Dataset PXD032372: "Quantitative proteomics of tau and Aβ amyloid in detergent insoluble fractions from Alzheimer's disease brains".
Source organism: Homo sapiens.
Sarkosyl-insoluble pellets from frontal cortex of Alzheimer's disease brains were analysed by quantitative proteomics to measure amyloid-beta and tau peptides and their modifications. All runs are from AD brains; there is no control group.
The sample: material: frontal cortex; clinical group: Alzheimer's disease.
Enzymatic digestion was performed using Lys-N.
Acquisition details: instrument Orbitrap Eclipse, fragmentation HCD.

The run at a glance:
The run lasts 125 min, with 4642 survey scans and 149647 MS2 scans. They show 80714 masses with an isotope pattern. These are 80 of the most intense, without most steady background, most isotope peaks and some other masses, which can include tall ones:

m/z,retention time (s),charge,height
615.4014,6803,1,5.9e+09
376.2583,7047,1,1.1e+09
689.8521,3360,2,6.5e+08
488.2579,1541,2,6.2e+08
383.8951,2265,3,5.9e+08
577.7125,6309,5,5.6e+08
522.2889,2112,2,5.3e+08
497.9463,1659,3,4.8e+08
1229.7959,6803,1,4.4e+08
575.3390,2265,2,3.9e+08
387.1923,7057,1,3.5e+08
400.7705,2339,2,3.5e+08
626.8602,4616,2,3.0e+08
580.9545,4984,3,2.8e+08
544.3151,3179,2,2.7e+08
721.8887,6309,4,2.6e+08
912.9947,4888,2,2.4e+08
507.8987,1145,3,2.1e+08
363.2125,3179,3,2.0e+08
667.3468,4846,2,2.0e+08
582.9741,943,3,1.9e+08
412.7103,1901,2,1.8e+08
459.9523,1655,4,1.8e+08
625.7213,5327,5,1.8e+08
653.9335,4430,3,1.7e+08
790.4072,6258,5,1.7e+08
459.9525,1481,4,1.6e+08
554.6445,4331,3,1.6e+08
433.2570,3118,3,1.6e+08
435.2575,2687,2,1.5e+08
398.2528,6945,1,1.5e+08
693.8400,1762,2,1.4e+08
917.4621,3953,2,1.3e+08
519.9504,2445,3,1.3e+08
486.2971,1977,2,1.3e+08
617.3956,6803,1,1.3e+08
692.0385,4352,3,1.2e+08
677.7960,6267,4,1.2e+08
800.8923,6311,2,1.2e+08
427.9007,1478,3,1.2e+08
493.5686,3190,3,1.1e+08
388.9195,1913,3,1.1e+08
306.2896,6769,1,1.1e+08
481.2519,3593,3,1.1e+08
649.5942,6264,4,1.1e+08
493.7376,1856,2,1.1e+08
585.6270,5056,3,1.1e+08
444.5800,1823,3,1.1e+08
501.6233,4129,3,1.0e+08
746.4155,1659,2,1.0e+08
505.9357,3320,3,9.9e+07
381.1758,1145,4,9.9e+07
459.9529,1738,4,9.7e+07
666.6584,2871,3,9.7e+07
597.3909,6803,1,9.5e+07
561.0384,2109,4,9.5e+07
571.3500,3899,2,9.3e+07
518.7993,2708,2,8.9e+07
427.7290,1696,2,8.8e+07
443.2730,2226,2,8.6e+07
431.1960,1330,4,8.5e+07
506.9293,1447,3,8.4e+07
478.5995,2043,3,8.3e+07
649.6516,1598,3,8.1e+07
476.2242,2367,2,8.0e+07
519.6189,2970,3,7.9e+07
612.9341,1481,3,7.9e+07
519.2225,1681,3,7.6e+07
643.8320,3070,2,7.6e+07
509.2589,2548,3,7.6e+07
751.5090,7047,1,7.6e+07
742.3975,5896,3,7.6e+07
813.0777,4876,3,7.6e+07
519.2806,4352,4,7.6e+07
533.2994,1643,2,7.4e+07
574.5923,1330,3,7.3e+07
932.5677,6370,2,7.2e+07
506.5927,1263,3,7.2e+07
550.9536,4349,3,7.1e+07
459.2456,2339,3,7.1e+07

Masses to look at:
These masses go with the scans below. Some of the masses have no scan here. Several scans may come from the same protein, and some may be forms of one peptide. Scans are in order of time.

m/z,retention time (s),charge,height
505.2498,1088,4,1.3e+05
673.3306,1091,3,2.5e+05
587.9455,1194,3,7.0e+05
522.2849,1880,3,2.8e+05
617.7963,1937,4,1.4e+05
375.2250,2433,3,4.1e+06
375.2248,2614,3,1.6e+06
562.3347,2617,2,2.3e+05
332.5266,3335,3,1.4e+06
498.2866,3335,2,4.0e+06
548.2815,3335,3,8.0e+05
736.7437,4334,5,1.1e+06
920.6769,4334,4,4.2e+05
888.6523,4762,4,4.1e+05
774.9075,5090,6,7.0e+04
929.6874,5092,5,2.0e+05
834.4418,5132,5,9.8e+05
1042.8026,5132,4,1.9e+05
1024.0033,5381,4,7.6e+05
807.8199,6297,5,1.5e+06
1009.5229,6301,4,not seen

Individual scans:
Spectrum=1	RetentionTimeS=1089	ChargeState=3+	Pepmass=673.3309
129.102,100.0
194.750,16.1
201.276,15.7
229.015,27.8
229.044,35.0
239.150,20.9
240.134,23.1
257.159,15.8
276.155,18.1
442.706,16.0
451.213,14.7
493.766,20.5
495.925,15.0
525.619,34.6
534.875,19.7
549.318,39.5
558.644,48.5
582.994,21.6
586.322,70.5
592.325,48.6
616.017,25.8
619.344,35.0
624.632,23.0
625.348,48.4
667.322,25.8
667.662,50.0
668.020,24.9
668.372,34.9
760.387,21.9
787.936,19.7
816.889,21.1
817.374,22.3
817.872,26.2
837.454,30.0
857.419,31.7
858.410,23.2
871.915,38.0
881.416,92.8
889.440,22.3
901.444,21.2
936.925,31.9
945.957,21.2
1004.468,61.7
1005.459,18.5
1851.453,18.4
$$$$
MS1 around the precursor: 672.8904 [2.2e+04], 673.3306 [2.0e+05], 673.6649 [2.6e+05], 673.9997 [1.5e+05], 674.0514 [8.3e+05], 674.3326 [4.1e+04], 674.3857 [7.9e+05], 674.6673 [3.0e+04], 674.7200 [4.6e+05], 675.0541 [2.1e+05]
Proposed sequence: KQKGSEENLDEAREQKE [0.90]
Peak identities: 239.150 is b2-18 | 240.134 is b2-17 | 257.159 is b2 | 276.155 is y2 | 442.706 is b8-17^2+ | 667.322 is precursor-18^3+ | 667.662 is precursor-17^3+ | 760.387 is y6 | 817.374 is y14^2+ | 817.872 is y14^2+ 13C | 871.915 is b15^2+ | 881.416 is y15^2+ | 889.440 is y7 | 901.444 is b8 | 936.925 is y16-17^2+ | 1004.468 is y8

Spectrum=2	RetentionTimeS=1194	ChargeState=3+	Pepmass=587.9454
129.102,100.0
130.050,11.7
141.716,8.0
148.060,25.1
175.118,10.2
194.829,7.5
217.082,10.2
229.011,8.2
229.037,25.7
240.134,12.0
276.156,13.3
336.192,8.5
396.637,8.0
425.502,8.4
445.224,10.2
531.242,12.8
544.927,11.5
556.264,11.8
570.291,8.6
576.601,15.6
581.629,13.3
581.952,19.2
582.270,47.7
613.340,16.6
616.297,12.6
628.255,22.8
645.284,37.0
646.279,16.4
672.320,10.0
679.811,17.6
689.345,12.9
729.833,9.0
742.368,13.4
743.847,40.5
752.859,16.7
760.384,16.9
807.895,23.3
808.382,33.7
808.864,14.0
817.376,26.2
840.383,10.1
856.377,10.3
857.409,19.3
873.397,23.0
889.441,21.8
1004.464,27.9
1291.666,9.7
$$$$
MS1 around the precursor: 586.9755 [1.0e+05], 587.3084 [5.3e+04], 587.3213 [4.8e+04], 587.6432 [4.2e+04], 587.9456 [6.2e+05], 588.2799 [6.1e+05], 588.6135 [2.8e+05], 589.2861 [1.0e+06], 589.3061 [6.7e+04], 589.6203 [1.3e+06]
Compared with scan 1, the neutral mass is about 256.16 Da lighter. Recurring here: that scan's y2, y6, y7, y8 and y14^2+. Shifted by that mass, divided by the ion's charge: scan 1's b8 to 645.284 (b6 here), b15^2+ to 743.847 (b13^2+ here).
Proposed sequence: KGSEENLDEAREQKE [0.99]
Peak identities: 130.050 is y1-18 | 148.060 is y1 | 217.082 is int. SE | 276.156 is y2 | 445.224 is y7^2+ | 531.242 is b5 | 581.952 is precursor-18^3+ | 582.270 is precursor-17^3+ | 616.297 is y10^2+ | 628.255 is b6-17 | 645.284 is b6 | 672.320 is y5-17 | 679.811 is b12^2+ | 689.345 is y5 | 743.847 is b13^2+ | 760.384 is y6 | 807.895 is b14^2+ | 808.864 is y14-17^2+ | 817.376 is y14^2+ | 856.377 is b8-17 | 873.397 is b8 | 889.441 is y7 | 1004.464 is y8

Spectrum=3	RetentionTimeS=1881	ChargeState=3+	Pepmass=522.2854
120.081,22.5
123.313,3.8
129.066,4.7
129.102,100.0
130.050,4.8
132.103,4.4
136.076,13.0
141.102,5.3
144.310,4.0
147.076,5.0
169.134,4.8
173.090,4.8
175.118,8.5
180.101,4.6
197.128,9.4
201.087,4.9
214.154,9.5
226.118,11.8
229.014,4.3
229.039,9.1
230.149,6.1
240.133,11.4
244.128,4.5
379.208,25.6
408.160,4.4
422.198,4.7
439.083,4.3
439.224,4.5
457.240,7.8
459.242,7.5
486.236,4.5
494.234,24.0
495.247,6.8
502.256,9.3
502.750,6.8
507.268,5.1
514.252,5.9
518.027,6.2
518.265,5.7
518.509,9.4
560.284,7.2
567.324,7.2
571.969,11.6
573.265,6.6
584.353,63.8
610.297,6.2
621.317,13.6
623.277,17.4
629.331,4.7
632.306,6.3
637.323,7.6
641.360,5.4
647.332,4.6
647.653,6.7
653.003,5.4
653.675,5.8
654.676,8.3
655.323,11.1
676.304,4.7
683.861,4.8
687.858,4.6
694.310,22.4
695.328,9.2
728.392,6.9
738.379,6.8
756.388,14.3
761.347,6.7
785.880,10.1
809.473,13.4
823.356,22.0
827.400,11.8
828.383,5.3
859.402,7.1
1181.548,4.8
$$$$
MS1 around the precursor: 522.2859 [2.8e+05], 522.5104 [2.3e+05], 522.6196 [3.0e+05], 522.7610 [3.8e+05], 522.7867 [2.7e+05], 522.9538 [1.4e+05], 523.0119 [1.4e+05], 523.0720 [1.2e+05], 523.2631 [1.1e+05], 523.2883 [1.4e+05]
Proposed sequence: KSGPSPTTPQPLRAQ [0.90]
Peak identities: 129.066 is y1-18 | 130.050 is y1-17 | 147.076 is y1 | 201.087 is y2-17 | 457.240 is b5 | 567.324 is y5-17 | 584.353 is y5 | 728.392 is a8 | 738.379 is b8-18 | 756.388 is b8
Further peaks fit a co-eluting peptide: KQIM(+15.99)GGFKETKEAEDGFR, charge 4, m/z 522.51; its peaks: 175.118 is y1 | 379.208 is y3 | 494.234 is y4 | 623.277 is y5 | 823.356 is y7 | 1181.548 is y10

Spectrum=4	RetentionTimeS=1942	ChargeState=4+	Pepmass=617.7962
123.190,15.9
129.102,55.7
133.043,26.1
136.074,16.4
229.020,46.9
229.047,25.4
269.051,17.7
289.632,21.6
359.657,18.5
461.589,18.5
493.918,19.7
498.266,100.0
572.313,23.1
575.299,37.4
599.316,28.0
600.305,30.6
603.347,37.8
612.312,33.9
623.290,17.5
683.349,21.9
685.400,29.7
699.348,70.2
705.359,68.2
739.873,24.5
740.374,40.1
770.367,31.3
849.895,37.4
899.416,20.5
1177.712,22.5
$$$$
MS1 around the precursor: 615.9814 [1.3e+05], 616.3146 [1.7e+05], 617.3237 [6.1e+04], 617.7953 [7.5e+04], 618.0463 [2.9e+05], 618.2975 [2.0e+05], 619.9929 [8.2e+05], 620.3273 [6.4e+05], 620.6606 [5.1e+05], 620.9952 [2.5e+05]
Proposed sequence: KRSEALPEHTPYC(+57.02)EASNPRPE [0.90]
Peak identities: 133.043 is imm. C(cam) | 136.074 is imm. Y | 498.266 is y4 | 572.313 is b5 | 575.299 is b10^2+ | 612.312 is y5 | 685.400 is b6 | 699.348 is y6 | 705.359 is b12^2+ | 770.367 is y7 | 849.895 is b14^2+ | 899.416 is y8

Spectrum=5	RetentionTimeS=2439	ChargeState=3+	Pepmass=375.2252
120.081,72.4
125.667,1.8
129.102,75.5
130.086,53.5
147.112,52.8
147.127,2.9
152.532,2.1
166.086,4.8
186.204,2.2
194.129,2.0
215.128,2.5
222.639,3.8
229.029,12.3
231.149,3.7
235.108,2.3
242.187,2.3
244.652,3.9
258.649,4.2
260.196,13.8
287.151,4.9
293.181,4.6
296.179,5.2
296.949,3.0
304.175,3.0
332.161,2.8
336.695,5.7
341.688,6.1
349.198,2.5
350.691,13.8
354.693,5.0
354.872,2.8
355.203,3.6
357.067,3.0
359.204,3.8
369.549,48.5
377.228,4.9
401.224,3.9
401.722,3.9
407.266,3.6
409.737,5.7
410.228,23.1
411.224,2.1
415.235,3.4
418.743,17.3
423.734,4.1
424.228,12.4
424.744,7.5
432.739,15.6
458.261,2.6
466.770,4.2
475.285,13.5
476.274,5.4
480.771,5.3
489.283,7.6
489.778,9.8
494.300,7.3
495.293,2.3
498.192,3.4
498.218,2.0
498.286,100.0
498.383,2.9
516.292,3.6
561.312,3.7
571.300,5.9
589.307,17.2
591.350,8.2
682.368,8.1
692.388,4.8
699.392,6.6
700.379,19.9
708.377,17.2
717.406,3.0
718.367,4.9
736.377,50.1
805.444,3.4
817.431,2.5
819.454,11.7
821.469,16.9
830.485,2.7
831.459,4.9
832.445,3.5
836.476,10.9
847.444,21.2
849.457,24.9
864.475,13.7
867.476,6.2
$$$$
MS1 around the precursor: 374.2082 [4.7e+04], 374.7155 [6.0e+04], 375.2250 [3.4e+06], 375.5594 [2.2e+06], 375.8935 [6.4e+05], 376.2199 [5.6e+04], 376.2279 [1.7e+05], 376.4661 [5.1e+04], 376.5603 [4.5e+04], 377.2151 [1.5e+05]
Proposed sequence: KFRTPSFLK [0.99]
Peak identities: 120.081 is imm. F | 129.102 is y1-18 | 130.086 is y1-17 | 147.112 is y1 | 235.108 is int. SF | 242.187 is y2-18 | 258.649 is b4-17^2+ | 260.196 is y2 | 296.179 is y5^2+ | 304.175 is int. FR | 332.161 is int. PSF | 350.691 is b6-17^2+ | 359.204 is b6^2+ | 369.549 is precursor-17^3+ | 407.266 is y3 | 423.734 is b7-18^2+ | 424.228 is b7-17^2+ | 432.739 is b7^2+ | 480.771 is b8-17^2+ | 489.283 is b8^2+ | 489.778 is y8-17^2+ | 494.300 is y4 | 498.286 is y8^2+ | 516.292 is b4-17 | 591.350 is y5 | 692.388 is y6 | 699.392 is b6-18 | 700.379 is b6-17 | 717.406 is b6 | 830.485 is y7-18 | 831.459 is y7-17 | 836.476 is a7 | 847.444 is b7-17 | 864.475 is b7

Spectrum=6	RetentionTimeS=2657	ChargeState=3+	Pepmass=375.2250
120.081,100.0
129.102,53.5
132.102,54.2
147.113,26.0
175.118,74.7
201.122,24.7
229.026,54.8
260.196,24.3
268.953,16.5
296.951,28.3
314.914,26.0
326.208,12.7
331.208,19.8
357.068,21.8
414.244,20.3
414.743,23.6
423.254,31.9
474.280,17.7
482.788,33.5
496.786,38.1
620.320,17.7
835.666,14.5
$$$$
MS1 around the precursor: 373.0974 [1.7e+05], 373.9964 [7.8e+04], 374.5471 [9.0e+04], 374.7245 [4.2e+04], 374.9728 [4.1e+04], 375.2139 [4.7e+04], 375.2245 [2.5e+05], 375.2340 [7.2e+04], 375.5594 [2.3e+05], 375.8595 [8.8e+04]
Proposed sequence: KKFRTPSFL [0.85]
Peak identities: 120.081 is imm. F | 129.102 is b2^2+ | 132.102 is y1 | 331.208 is b5^2+ | 414.244 is b7-18^2+ | 414.743 is b7-17^2+ | 423.254 is b7^2+ | 496.786 is b8^2+

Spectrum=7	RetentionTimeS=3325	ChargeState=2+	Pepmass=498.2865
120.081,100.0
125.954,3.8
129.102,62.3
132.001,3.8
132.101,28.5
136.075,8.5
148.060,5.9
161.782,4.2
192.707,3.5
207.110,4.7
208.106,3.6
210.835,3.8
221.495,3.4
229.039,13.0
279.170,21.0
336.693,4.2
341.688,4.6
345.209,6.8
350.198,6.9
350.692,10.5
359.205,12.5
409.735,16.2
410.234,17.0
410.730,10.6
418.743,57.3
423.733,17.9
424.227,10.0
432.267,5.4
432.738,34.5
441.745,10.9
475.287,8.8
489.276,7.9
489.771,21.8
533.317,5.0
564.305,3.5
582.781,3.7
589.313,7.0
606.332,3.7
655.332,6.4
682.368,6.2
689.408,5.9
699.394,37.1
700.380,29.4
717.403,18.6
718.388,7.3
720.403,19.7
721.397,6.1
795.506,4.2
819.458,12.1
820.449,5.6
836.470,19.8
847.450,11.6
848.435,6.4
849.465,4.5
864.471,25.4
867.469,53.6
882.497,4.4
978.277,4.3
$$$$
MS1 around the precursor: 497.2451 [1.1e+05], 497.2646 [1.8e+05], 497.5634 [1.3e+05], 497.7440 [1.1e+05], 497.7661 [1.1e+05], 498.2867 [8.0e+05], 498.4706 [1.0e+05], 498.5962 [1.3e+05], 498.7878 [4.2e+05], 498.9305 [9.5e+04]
Against scan 6, this peptide measures about 128.09 Da lighter. Shared peaks include scan 6's y1. Moved by the same mass, divided by the ion's charge: that scan's b7^2+ to 359.205 (b6^2+ here), b8^2+ to 432.738 (b7^2+ here).
Proposed sequence: KFRTPSFL [0.99]
Peak identities: 120.081 is imm. F | 132.101 is y1 | 279.170 is y2 | 350.198 is b6-18^2+ | 350.692 is b6-17^2+ | 359.205 is b6^2+ | 423.733 is b7-18^2+ | 424.227 is b7-17^2+ | 432.267 is b3 | 432.738 is b7^2+ | 489.276 is precursor-18^2+ | 489.771 is precursor-17^2+ | 533.317 is b4 | 564.305 is y5 | 689.408 is a6 | 699.394 is b6-18 | 700.380 is b6-17 | 717.403 is b6 | 720.403 is y6 | 836.470 is a7 | 847.450 is b7-17 | 849.465 is y7-18 | 864.471 is b7 | 867.469 is y7

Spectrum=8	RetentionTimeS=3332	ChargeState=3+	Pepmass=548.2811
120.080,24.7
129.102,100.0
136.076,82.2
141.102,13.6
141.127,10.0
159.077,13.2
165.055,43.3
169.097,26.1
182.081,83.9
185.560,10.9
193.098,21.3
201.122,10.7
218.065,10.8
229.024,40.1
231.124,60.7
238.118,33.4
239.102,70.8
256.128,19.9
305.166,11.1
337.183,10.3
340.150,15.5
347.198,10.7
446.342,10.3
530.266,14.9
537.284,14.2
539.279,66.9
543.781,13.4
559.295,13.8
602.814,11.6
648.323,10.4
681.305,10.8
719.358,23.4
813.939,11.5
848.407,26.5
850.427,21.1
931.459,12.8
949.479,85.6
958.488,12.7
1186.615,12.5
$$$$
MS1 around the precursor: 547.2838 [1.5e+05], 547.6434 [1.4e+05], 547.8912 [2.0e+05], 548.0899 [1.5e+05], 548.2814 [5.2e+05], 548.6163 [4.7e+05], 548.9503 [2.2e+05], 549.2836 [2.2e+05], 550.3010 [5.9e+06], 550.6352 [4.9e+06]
Proposed sequence: KKYSDVEVPASVTGY [0.99]
Peak identities: 129.102 is b2^2+ | 136.076 is imm. Y | 182.081 is y1 | 238.118 is int. PAS-18 | 239.102 is y2 | 256.128 is int. PAS | 340.150 is y3 | 559.295 is b10^2+ | 602.814 is b11^2+ | 850.427 is b7 | 1186.615 is b11-18

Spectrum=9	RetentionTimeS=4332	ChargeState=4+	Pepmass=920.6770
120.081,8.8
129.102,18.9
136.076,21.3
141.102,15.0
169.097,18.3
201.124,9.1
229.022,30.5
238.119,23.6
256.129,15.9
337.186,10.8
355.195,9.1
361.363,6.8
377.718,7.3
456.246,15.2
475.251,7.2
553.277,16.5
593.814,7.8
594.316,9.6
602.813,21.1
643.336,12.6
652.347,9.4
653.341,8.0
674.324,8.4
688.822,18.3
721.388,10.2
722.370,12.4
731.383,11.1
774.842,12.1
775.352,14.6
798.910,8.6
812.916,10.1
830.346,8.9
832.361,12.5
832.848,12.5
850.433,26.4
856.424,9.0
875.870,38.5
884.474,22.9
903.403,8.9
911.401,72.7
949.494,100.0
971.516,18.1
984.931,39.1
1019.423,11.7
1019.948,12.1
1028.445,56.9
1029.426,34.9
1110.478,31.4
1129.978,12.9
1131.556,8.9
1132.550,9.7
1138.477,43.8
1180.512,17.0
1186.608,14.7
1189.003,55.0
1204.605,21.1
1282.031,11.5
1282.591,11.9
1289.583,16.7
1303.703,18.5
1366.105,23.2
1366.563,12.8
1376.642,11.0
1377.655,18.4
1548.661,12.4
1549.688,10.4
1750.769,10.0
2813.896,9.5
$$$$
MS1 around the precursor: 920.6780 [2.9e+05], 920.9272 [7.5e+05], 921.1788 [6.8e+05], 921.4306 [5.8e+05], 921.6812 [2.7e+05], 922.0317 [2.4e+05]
Against scan 8, this peptide measures about 2036.86 Da heavier. The peaks in common include scan 8's b2^2+, b7 and b11^2+.
Proposed sequence: KKYSDVEVPASVTGYSFASDGDSGTC(+57.02)SPLRHSFQ [0.99]
Peak identities: 120.081 is imm. F | 129.102 is b2^2+ | 136.076 is imm. Y | 141.102 is int. PA-28 | 169.097 is int. PA | 201.124 is int. VT | 238.119 is int. PAS-18 | 256.129 is int. PAS | 355.195 is int. VPAS | 456.246 is int. PASVT | 475.251 is b8^2+ | 593.814 is b11-18^2+ | 594.316 is b11-18^2+ 13C | 602.813 is b11^2+ | 643.336 is b12-18^2+ | 652.347 is b12^2+ | 674.324 is y5 | 688.822 is y12^2+ | 721.388 is b6 | 722.370 is b14-18^2+ | 731.383 is b14^2+ | 774.842 is y14^2+ | 812.916 is b15^2+ | 832.361 is y15^2+ | 850.433 is b7 | 856.424 is b16^2+ | 875.870 is y16^2+ | 884.474 is y7 | 911.401 is y17^2+ | 949.494 is b8 | 971.516 is y8 | 984.931 is y18^2+ | 1019.423 is y19-18^2+ | 1019.948 is y19-17^2+ | 1028.445 is y19^2+ | 1129.978 is y21-17^2+ | 1131.556 is y9 | 1132.550 is y9 13C | 1138.477 is y21^2+ | 1180.512 is y22-17^2+ | 1186.608 is b11-18 | 1189.003 is y22^2+ | 1204.605 is b11 | 1289.583 is y11 | 1303.703 is b12 | 1366.105 is y26^2+ | 1376.642 is y12 | 1377.655 is y12 13C | 1548.661 is y14 | 1750.769 is y16

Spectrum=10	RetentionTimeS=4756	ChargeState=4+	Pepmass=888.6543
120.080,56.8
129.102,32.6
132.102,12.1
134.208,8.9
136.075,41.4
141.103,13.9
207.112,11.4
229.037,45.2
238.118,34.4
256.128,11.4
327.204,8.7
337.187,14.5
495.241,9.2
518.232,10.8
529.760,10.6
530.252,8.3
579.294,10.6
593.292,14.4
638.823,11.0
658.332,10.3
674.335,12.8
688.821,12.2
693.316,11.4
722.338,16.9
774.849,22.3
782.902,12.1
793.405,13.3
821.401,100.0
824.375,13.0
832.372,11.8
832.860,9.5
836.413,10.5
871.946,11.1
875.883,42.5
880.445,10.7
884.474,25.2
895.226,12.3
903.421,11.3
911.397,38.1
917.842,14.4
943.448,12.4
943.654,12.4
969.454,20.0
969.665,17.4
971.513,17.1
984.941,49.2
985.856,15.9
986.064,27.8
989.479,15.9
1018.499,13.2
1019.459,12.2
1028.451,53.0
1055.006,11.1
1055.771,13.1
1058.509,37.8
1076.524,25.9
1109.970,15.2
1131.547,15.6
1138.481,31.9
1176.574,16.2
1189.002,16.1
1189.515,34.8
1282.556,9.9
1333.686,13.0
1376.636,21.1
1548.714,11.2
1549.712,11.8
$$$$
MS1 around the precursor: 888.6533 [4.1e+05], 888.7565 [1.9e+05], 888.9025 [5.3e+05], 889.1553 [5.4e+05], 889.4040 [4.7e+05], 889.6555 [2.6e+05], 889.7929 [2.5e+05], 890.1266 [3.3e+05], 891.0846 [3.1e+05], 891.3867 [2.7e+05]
Against scan 9, the neutral mass is about 128.09 Da lighter. Shared peaks include scan 9's y14^2+, y15^2+, y16^2+, y17^2+, y18^2+, y19^2+, y21^2+ and y22^2+. Moved by the same mass: that scan's b6 to 593.292 (b5 here), b7 to 722.338 (b6 here), b8 to 821.401 (b7 here), b11 to 1076.524 (b10 here).
Proposed sequence: KYSDVEVPASVTGYSFASDGDSGTC(+57.02)SPLRHSFQ [0.99]
Peak identities: 120.080 is imm. F | 136.075 is imm. Y | 238.118 is int. PAS-18 | 256.128 is int. PAS | 495.241 is b9^2+ | 518.232 is y4 | 529.760 is b10-18^2+ | 530.252 is b10-17^2+ | 579.294 is b11-18^2+ | 593.292 is b5 | 638.823 is b12^2+ | 658.332 is b13-18^2+ | 674.335 is y5 | 688.821 is y12^2+ | 722.338 is b6 | 774.849 is y14^2+ | 793.405 is a7 | 821.401 is b7 | 832.372 is y15^2+ | 875.883 is y16^2+ | 884.474 is y7 | 911.397 is y17^2+ | 971.513 is y8 | 984.941 is y18^2+ | 989.479 is b9 | 1019.459 is y19-18^2+ | 1028.451 is y19^2+ | 1058.509 is b10-18 | 1076.524 is b10 | 1109.970 is y20^2+ | 1131.547 is y9 | 1138.481 is y21^2+ | 1189.002 is y22^2+ | 1282.556 is b25-17^2+ | 1333.686 is b13 | 1376.636 is y12 | 1548.714 is y14 | 1549.712 is y14 13C

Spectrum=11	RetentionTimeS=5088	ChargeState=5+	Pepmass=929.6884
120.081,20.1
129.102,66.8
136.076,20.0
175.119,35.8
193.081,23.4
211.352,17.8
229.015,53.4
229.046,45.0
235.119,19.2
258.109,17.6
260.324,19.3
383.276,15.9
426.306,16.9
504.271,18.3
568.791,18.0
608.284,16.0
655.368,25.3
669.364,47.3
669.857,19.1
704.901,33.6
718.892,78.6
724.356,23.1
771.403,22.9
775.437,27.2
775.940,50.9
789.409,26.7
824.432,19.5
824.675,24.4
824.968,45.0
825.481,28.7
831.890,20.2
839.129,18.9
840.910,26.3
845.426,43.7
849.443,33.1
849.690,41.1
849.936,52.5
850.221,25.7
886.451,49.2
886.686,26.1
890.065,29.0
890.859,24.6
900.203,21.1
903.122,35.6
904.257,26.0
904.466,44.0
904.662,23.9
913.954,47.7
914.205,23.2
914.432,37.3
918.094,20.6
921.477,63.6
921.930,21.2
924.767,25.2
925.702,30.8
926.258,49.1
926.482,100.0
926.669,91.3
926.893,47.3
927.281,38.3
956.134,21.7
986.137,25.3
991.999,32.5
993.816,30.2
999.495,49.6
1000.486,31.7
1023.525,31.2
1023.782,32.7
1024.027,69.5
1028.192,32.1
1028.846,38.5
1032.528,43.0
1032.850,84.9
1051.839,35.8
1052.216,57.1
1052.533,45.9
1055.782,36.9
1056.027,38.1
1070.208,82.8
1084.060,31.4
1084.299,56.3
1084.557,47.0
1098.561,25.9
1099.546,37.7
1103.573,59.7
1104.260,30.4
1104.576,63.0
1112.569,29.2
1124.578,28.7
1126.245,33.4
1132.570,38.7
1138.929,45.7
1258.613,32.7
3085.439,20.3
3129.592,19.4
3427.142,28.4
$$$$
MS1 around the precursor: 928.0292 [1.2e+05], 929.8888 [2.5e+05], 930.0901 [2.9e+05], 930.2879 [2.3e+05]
Proposed sequence: KAIIEKEYQPHVIVSTTGPNPFTTLTDRELEEYRREVER [0.60]
Peak identities: 120.081 is imm. F | 136.076 is imm. Y | 175.119 is y1 | 426.306 is b4 | 504.271 is y7^2+ | 568.791 is y8^2+ | 669.364 is b11^2+ | 718.892 is b12^2+ | 775.437 is b13^2+ | 775.940 is b13^2+ 13C | 824.968 is b14^2+ | 903.122 is y22^3+ | 999.495 is y25^3+ | 1032.528 is y26^3+ | 1070.208 is y27^3+

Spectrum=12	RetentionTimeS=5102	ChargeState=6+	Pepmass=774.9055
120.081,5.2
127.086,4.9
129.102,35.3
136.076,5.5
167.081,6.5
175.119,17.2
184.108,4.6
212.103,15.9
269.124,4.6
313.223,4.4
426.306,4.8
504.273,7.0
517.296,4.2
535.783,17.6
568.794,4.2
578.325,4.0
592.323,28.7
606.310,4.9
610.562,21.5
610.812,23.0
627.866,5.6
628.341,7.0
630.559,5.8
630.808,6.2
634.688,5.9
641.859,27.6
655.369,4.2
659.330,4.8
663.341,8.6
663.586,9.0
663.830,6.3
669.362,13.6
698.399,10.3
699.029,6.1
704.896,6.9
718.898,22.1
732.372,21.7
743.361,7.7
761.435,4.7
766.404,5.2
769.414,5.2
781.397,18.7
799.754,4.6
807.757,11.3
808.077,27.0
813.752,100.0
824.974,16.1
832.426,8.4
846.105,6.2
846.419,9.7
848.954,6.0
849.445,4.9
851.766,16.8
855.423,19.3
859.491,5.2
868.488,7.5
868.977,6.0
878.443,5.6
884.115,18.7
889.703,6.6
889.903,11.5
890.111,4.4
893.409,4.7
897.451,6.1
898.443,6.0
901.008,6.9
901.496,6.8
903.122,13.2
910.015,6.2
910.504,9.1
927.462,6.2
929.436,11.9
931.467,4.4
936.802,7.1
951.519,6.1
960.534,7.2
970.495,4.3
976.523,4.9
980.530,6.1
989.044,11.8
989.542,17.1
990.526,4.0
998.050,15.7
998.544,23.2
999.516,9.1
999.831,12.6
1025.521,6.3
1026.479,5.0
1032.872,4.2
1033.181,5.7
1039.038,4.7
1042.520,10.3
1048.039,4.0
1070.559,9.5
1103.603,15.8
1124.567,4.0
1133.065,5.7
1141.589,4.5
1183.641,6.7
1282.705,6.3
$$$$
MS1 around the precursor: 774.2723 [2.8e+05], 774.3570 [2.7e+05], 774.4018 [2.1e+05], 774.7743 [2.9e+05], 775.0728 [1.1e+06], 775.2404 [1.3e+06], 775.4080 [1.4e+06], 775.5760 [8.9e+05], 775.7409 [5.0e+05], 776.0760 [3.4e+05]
Proposed sequence: KAIIEKEYQPHVIVSTTGPNPFTTLTDRELEEYRREVER [0.99]
Peak identities: 120.081 is imm. F | 136.076 is imm. Y | 175.119 is y1 | 184.108 is int. PN-28 | 212.103 is int. PN | 269.124 is int. GPN | 313.223 is b3 | 426.306 is b4 | 504.273 is y7^2+ | 517.296 is b13^3+ | 568.794 is y8^2+ | 592.323 is b10-17^2+ | 669.362 is b11^2+ | 718.898 is b12^2+ | 732.372 is y17^3+ | 781.397 is y18^3+ | 813.752 is y19^3+ | 824.974 is b14^2+ | 832.426 is y12^2+ | 851.766 is y20^3+ | 859.491 is b15-18^2+ | 868.488 is b15^2+ | 884.115 is y21^3+ | 903.122 is y22^3+ | 910.015 is b16-18^2+ | 910.504 is b16-17^2+ | 931.467 is y14-18^2+ | 936.802 is y23^3+ | 960.534 is b17-18^2+ | 970.495 is y24^3+ | 989.044 is b18-18^2+ | 989.542 is y7-18 | 998.050 is b18^2+ | 998.544 is b18^2+ 13C | 1103.603 is b9 | 1183.641 is b10-17

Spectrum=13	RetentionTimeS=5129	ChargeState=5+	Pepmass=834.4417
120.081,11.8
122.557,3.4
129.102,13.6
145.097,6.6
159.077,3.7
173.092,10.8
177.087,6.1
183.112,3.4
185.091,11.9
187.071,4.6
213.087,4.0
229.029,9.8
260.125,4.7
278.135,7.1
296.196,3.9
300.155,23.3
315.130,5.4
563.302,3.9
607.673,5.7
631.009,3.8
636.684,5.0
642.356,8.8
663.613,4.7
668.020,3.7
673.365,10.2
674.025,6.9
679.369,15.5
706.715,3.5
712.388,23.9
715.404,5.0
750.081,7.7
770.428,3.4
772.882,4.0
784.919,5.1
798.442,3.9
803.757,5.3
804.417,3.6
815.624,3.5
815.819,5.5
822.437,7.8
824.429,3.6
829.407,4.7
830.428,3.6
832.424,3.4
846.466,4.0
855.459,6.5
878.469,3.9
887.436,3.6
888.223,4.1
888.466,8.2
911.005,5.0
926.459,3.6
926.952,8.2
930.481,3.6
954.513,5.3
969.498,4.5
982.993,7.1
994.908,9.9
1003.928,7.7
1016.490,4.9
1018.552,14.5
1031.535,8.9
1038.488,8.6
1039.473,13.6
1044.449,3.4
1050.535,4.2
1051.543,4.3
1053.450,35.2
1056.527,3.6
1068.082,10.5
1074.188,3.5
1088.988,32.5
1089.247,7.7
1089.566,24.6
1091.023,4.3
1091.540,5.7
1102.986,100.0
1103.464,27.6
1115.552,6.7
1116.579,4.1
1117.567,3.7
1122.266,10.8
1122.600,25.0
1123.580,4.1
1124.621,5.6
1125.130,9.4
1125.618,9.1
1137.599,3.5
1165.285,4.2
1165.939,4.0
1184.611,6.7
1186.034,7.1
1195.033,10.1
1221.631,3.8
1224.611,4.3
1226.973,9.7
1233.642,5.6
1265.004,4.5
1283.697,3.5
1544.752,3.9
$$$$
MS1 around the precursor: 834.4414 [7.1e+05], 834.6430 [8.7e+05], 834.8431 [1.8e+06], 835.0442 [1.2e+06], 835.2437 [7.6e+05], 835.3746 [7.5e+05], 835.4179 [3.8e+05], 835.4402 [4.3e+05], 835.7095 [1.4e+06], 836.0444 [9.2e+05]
Proposed sequence: KIREQNLQDIKTAGPQSQVLC(+57.02)GVVMDRSLVQGELVTAS [0.90]
Peak identities: 159.077 is y2-18 | 177.087 is y2 | 260.125 is y3-18 | 278.135 is y3 | 300.155 is int. GEL | 315.130 is int. QGE | 563.302 is b9^2+ | 607.673 is b16^3+ | 636.684 is b17^3+ | 679.369 is b18^3+ | 712.388 is b19^3+ | 750.081 is b20^3+ | 798.442 is b14^2+ | 804.417 is y8 | 822.437 is b22^3+ | 855.459 is b23^3+ | 888.466 is b24^3+ | 911.005 is b16^2+ | 954.513 is b17^2+ | 1018.552 is b18^2+ | 1051.543 is b28^3+ | 1068.082 is b19^2+ | 1089.247 is b29^3+ | 1122.266 is b30^3+ | 1122.600 is b30^3+ 13C | 1124.621 is b20^2+ | 1125.130 is b20^2+ 13C | 1125.618 is b9 | 1226.973 is b33^3+

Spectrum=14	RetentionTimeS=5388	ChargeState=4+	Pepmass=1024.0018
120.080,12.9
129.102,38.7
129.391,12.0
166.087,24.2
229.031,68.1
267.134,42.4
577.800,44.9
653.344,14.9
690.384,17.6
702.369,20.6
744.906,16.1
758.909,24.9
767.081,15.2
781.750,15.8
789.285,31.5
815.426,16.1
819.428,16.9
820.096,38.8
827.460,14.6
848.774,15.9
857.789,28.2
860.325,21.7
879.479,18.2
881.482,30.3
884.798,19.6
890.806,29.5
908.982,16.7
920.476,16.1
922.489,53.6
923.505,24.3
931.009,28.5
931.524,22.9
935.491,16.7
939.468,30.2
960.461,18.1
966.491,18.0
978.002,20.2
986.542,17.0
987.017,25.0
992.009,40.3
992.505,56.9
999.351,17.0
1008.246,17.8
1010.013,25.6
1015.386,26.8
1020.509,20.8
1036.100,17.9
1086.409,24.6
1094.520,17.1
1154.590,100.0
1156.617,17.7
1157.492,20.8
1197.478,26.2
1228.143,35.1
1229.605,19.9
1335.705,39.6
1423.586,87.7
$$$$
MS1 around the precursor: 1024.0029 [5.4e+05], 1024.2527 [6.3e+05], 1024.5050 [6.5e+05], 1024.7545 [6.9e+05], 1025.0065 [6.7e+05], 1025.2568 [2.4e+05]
Proposed sequence: KSPPDQPAVPHPPPSTPIKLEEDLVPEPTTGDDSDAATF [0.90]
Peak identities: 120.080 is imm. F | 166.087 is y1 | 267.134 is y2 | 577.800 is b11^2+ | 781.750 is b22^3+ | 820.096 is b23^3+ | 857.789 is b24^3+ | 890.806 is b25^3+ | 920.476 is b9 | 922.489 is b18^2+ | 986.542 is b19^2+ | 1154.590 is b11 | 1197.478 is y12 | 1335.705 is b25^2+ | 1423.586 is y14

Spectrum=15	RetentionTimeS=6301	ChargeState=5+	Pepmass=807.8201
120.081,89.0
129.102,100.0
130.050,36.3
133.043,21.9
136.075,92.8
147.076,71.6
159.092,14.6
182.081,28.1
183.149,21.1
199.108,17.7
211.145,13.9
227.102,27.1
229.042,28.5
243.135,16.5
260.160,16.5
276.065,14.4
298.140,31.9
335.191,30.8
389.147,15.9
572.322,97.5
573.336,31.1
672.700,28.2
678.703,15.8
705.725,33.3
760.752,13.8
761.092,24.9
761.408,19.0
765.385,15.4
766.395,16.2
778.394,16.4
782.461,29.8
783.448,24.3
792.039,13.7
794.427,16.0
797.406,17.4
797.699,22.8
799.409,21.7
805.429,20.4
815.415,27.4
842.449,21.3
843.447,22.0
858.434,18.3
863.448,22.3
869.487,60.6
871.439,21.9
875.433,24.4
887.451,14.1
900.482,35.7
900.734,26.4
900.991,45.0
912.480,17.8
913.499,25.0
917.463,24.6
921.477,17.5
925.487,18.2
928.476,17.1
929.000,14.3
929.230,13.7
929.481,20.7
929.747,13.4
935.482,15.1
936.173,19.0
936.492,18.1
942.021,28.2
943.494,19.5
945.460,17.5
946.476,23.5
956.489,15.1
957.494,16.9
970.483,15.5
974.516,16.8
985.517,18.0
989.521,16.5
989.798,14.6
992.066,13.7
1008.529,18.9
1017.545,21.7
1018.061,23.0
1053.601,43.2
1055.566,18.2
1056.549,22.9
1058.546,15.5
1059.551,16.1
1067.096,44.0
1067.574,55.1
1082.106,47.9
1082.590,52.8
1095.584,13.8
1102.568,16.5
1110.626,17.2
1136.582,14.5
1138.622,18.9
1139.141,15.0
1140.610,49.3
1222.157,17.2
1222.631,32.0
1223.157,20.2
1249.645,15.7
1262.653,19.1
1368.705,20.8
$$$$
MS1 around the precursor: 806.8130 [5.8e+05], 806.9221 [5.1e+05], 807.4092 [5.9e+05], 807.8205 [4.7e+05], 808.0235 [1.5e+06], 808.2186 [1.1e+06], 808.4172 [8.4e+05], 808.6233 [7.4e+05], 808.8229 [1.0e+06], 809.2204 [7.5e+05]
Proposed sequence: KC(+57.02)GLLPISPEALSLGEVAYHDYHGILVDEEEKVLIQ [0.90]
Peak identities: 130.050 is y1-17 | 133.043 is imm. C(cam) | 136.075 is imm. Y | 147.076 is y1 | 243.135 is y2-17 | 260.160 is y2 | 335.191 is b6^2+ | 572.322 is b5 | 782.461 is b7 | 869.487 is b8 | 1059.551 is b20-18^2+ | 1095.584 is b10 | 1102.568 is y9 | 1249.645 is y34^3+

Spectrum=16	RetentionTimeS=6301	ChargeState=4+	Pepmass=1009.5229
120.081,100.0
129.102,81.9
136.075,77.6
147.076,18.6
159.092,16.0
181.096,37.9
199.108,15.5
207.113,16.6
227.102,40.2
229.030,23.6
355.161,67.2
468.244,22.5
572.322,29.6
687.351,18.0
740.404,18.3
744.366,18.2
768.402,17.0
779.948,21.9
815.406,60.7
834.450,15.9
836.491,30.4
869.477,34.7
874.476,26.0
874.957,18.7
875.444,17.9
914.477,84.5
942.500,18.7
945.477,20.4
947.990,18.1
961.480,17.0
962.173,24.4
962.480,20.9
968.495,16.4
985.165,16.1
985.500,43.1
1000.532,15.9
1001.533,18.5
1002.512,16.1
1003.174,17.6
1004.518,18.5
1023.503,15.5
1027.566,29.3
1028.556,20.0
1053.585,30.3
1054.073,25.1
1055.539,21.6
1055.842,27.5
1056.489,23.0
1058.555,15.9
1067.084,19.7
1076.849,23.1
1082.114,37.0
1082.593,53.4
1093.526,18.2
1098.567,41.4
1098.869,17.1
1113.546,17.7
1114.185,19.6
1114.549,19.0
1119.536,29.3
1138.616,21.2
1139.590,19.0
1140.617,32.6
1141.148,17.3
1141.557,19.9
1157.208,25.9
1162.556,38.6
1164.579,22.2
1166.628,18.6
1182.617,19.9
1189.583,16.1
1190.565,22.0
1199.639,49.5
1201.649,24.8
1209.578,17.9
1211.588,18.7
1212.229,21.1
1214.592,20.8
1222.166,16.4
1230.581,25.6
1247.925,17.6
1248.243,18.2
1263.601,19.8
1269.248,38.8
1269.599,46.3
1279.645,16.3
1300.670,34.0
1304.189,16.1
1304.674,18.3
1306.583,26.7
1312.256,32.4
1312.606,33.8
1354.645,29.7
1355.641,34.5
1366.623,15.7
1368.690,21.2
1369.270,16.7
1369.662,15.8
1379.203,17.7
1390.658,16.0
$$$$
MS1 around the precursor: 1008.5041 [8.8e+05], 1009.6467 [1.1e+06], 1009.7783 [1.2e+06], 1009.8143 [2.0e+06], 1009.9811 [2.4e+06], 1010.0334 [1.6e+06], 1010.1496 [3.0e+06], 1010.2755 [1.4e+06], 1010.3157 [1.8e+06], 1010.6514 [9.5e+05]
The same neutral mass as scan 15, in a different charge state and at about the same time. Shared peaks include scan 15's b5, b8 and y1.
Proposed sequence: KC(+57.02)GLLPISPEALSLGEVAYHDYHGILVDEEEKVLIQ [0.60]
Peak identities: 136.075 is imm. Y | 147.076 is y1 | 572.322 is b5 | 740.404 is b14^2+ | 869.477 is b8 | 874.476 is b17-17^2+ | 945.477 is b26^3+ | 1166.628 is b11 | 1201.649 is y10 | 1369.662 is y24-18^2+

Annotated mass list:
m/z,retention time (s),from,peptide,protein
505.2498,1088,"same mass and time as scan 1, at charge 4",KQKGSEENLDEAREQKE,ADD1
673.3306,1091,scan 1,KQKGSEENLDEAREQKE,ADD1
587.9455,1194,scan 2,KGSEENLDEAREQKE,ADD1
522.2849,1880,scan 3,KSGPSPTTPQPLRAQ,CEP170B
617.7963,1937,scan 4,KRSEALPEHTPYC(+57.02)EASNPRPE,CEP170B
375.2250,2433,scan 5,KFRTPSFLK,ADD1 (or a close relative)
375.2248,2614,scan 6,KKFRTPSFL,ADD1 (or a close relative)
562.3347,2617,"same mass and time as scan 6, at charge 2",KKFRTPSFL,ADD1 (or a close relative)
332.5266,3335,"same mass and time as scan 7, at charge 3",KFRTPSFL,ADD1 (or a close relative)
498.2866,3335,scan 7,KFRTPSFL,ADD1 (or a close relative)
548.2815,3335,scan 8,KKYSDVEVPASVTGY,ADD1
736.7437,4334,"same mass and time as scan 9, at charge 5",KKYSDVEVPASVTGYSFASDGDSGTC(+57.02)SPLRHSFQ,ADD1
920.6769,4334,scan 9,KKYSDVEVPASVTGYSFASDGDSGTC(+57.02)SPLRHSFQ,ADD1
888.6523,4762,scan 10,KYSDVEVPASVTGYSFASDGDSGTC(+57.02)SPLRHSFQ,ADD1
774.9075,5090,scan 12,KAIIEKEYQPHVIVSTTGPNPFTTLTDRELEEYRREVER,ADD1
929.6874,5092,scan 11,KAIIEKEYQPHVIVSTTGPNPFTTLTDRELEEYRREVER (uncertain),"ADD1, if the peptide is right"
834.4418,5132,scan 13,KIREQNLQDIKTAGPQSQVLC(+57.02)GVVMDRSLVQGELVTAS,ADD1
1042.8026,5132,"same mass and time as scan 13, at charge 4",KIREQNLQDIKTAGPQSQVLC(+57.02)GVVMDRSLVQGELVTAS,ADD1
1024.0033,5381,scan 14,KSPPDQPAVPHPPPSTPIKLEEDLVPEPTTGDDSDAATF,ADD1
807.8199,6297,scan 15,KC(+57.02)GLLPISPEALSLGEVAYHDYHGILVDEEEKVLIQ,ADD1
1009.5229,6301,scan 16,KC(+57.02)GLLPISPEALSLGEVAYHDYHGILVDEEEKVLIQ (uncertain),"ADD1, if the peptide is right"

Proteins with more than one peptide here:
- Scans 1, 2, 5, 6, 7, 8, 9, 10, 12, 13, 14 and 15: 12 peptides of Alpha-adducin (ADD1, P35611). These scans cover residues 252-287, 405-438, 505-637 and 720-729 of its 737 residues. 3 of the peptides could also come from a close relative. Scans 11 and 16 may belong here too.
- Scans 3 and 4: 2 peptides of Centrosomal protein of 170 kDa protein B (CEP170B, Q9Y4F5). These scans cover residues 129-149 and 968-982 of its 1589 residues.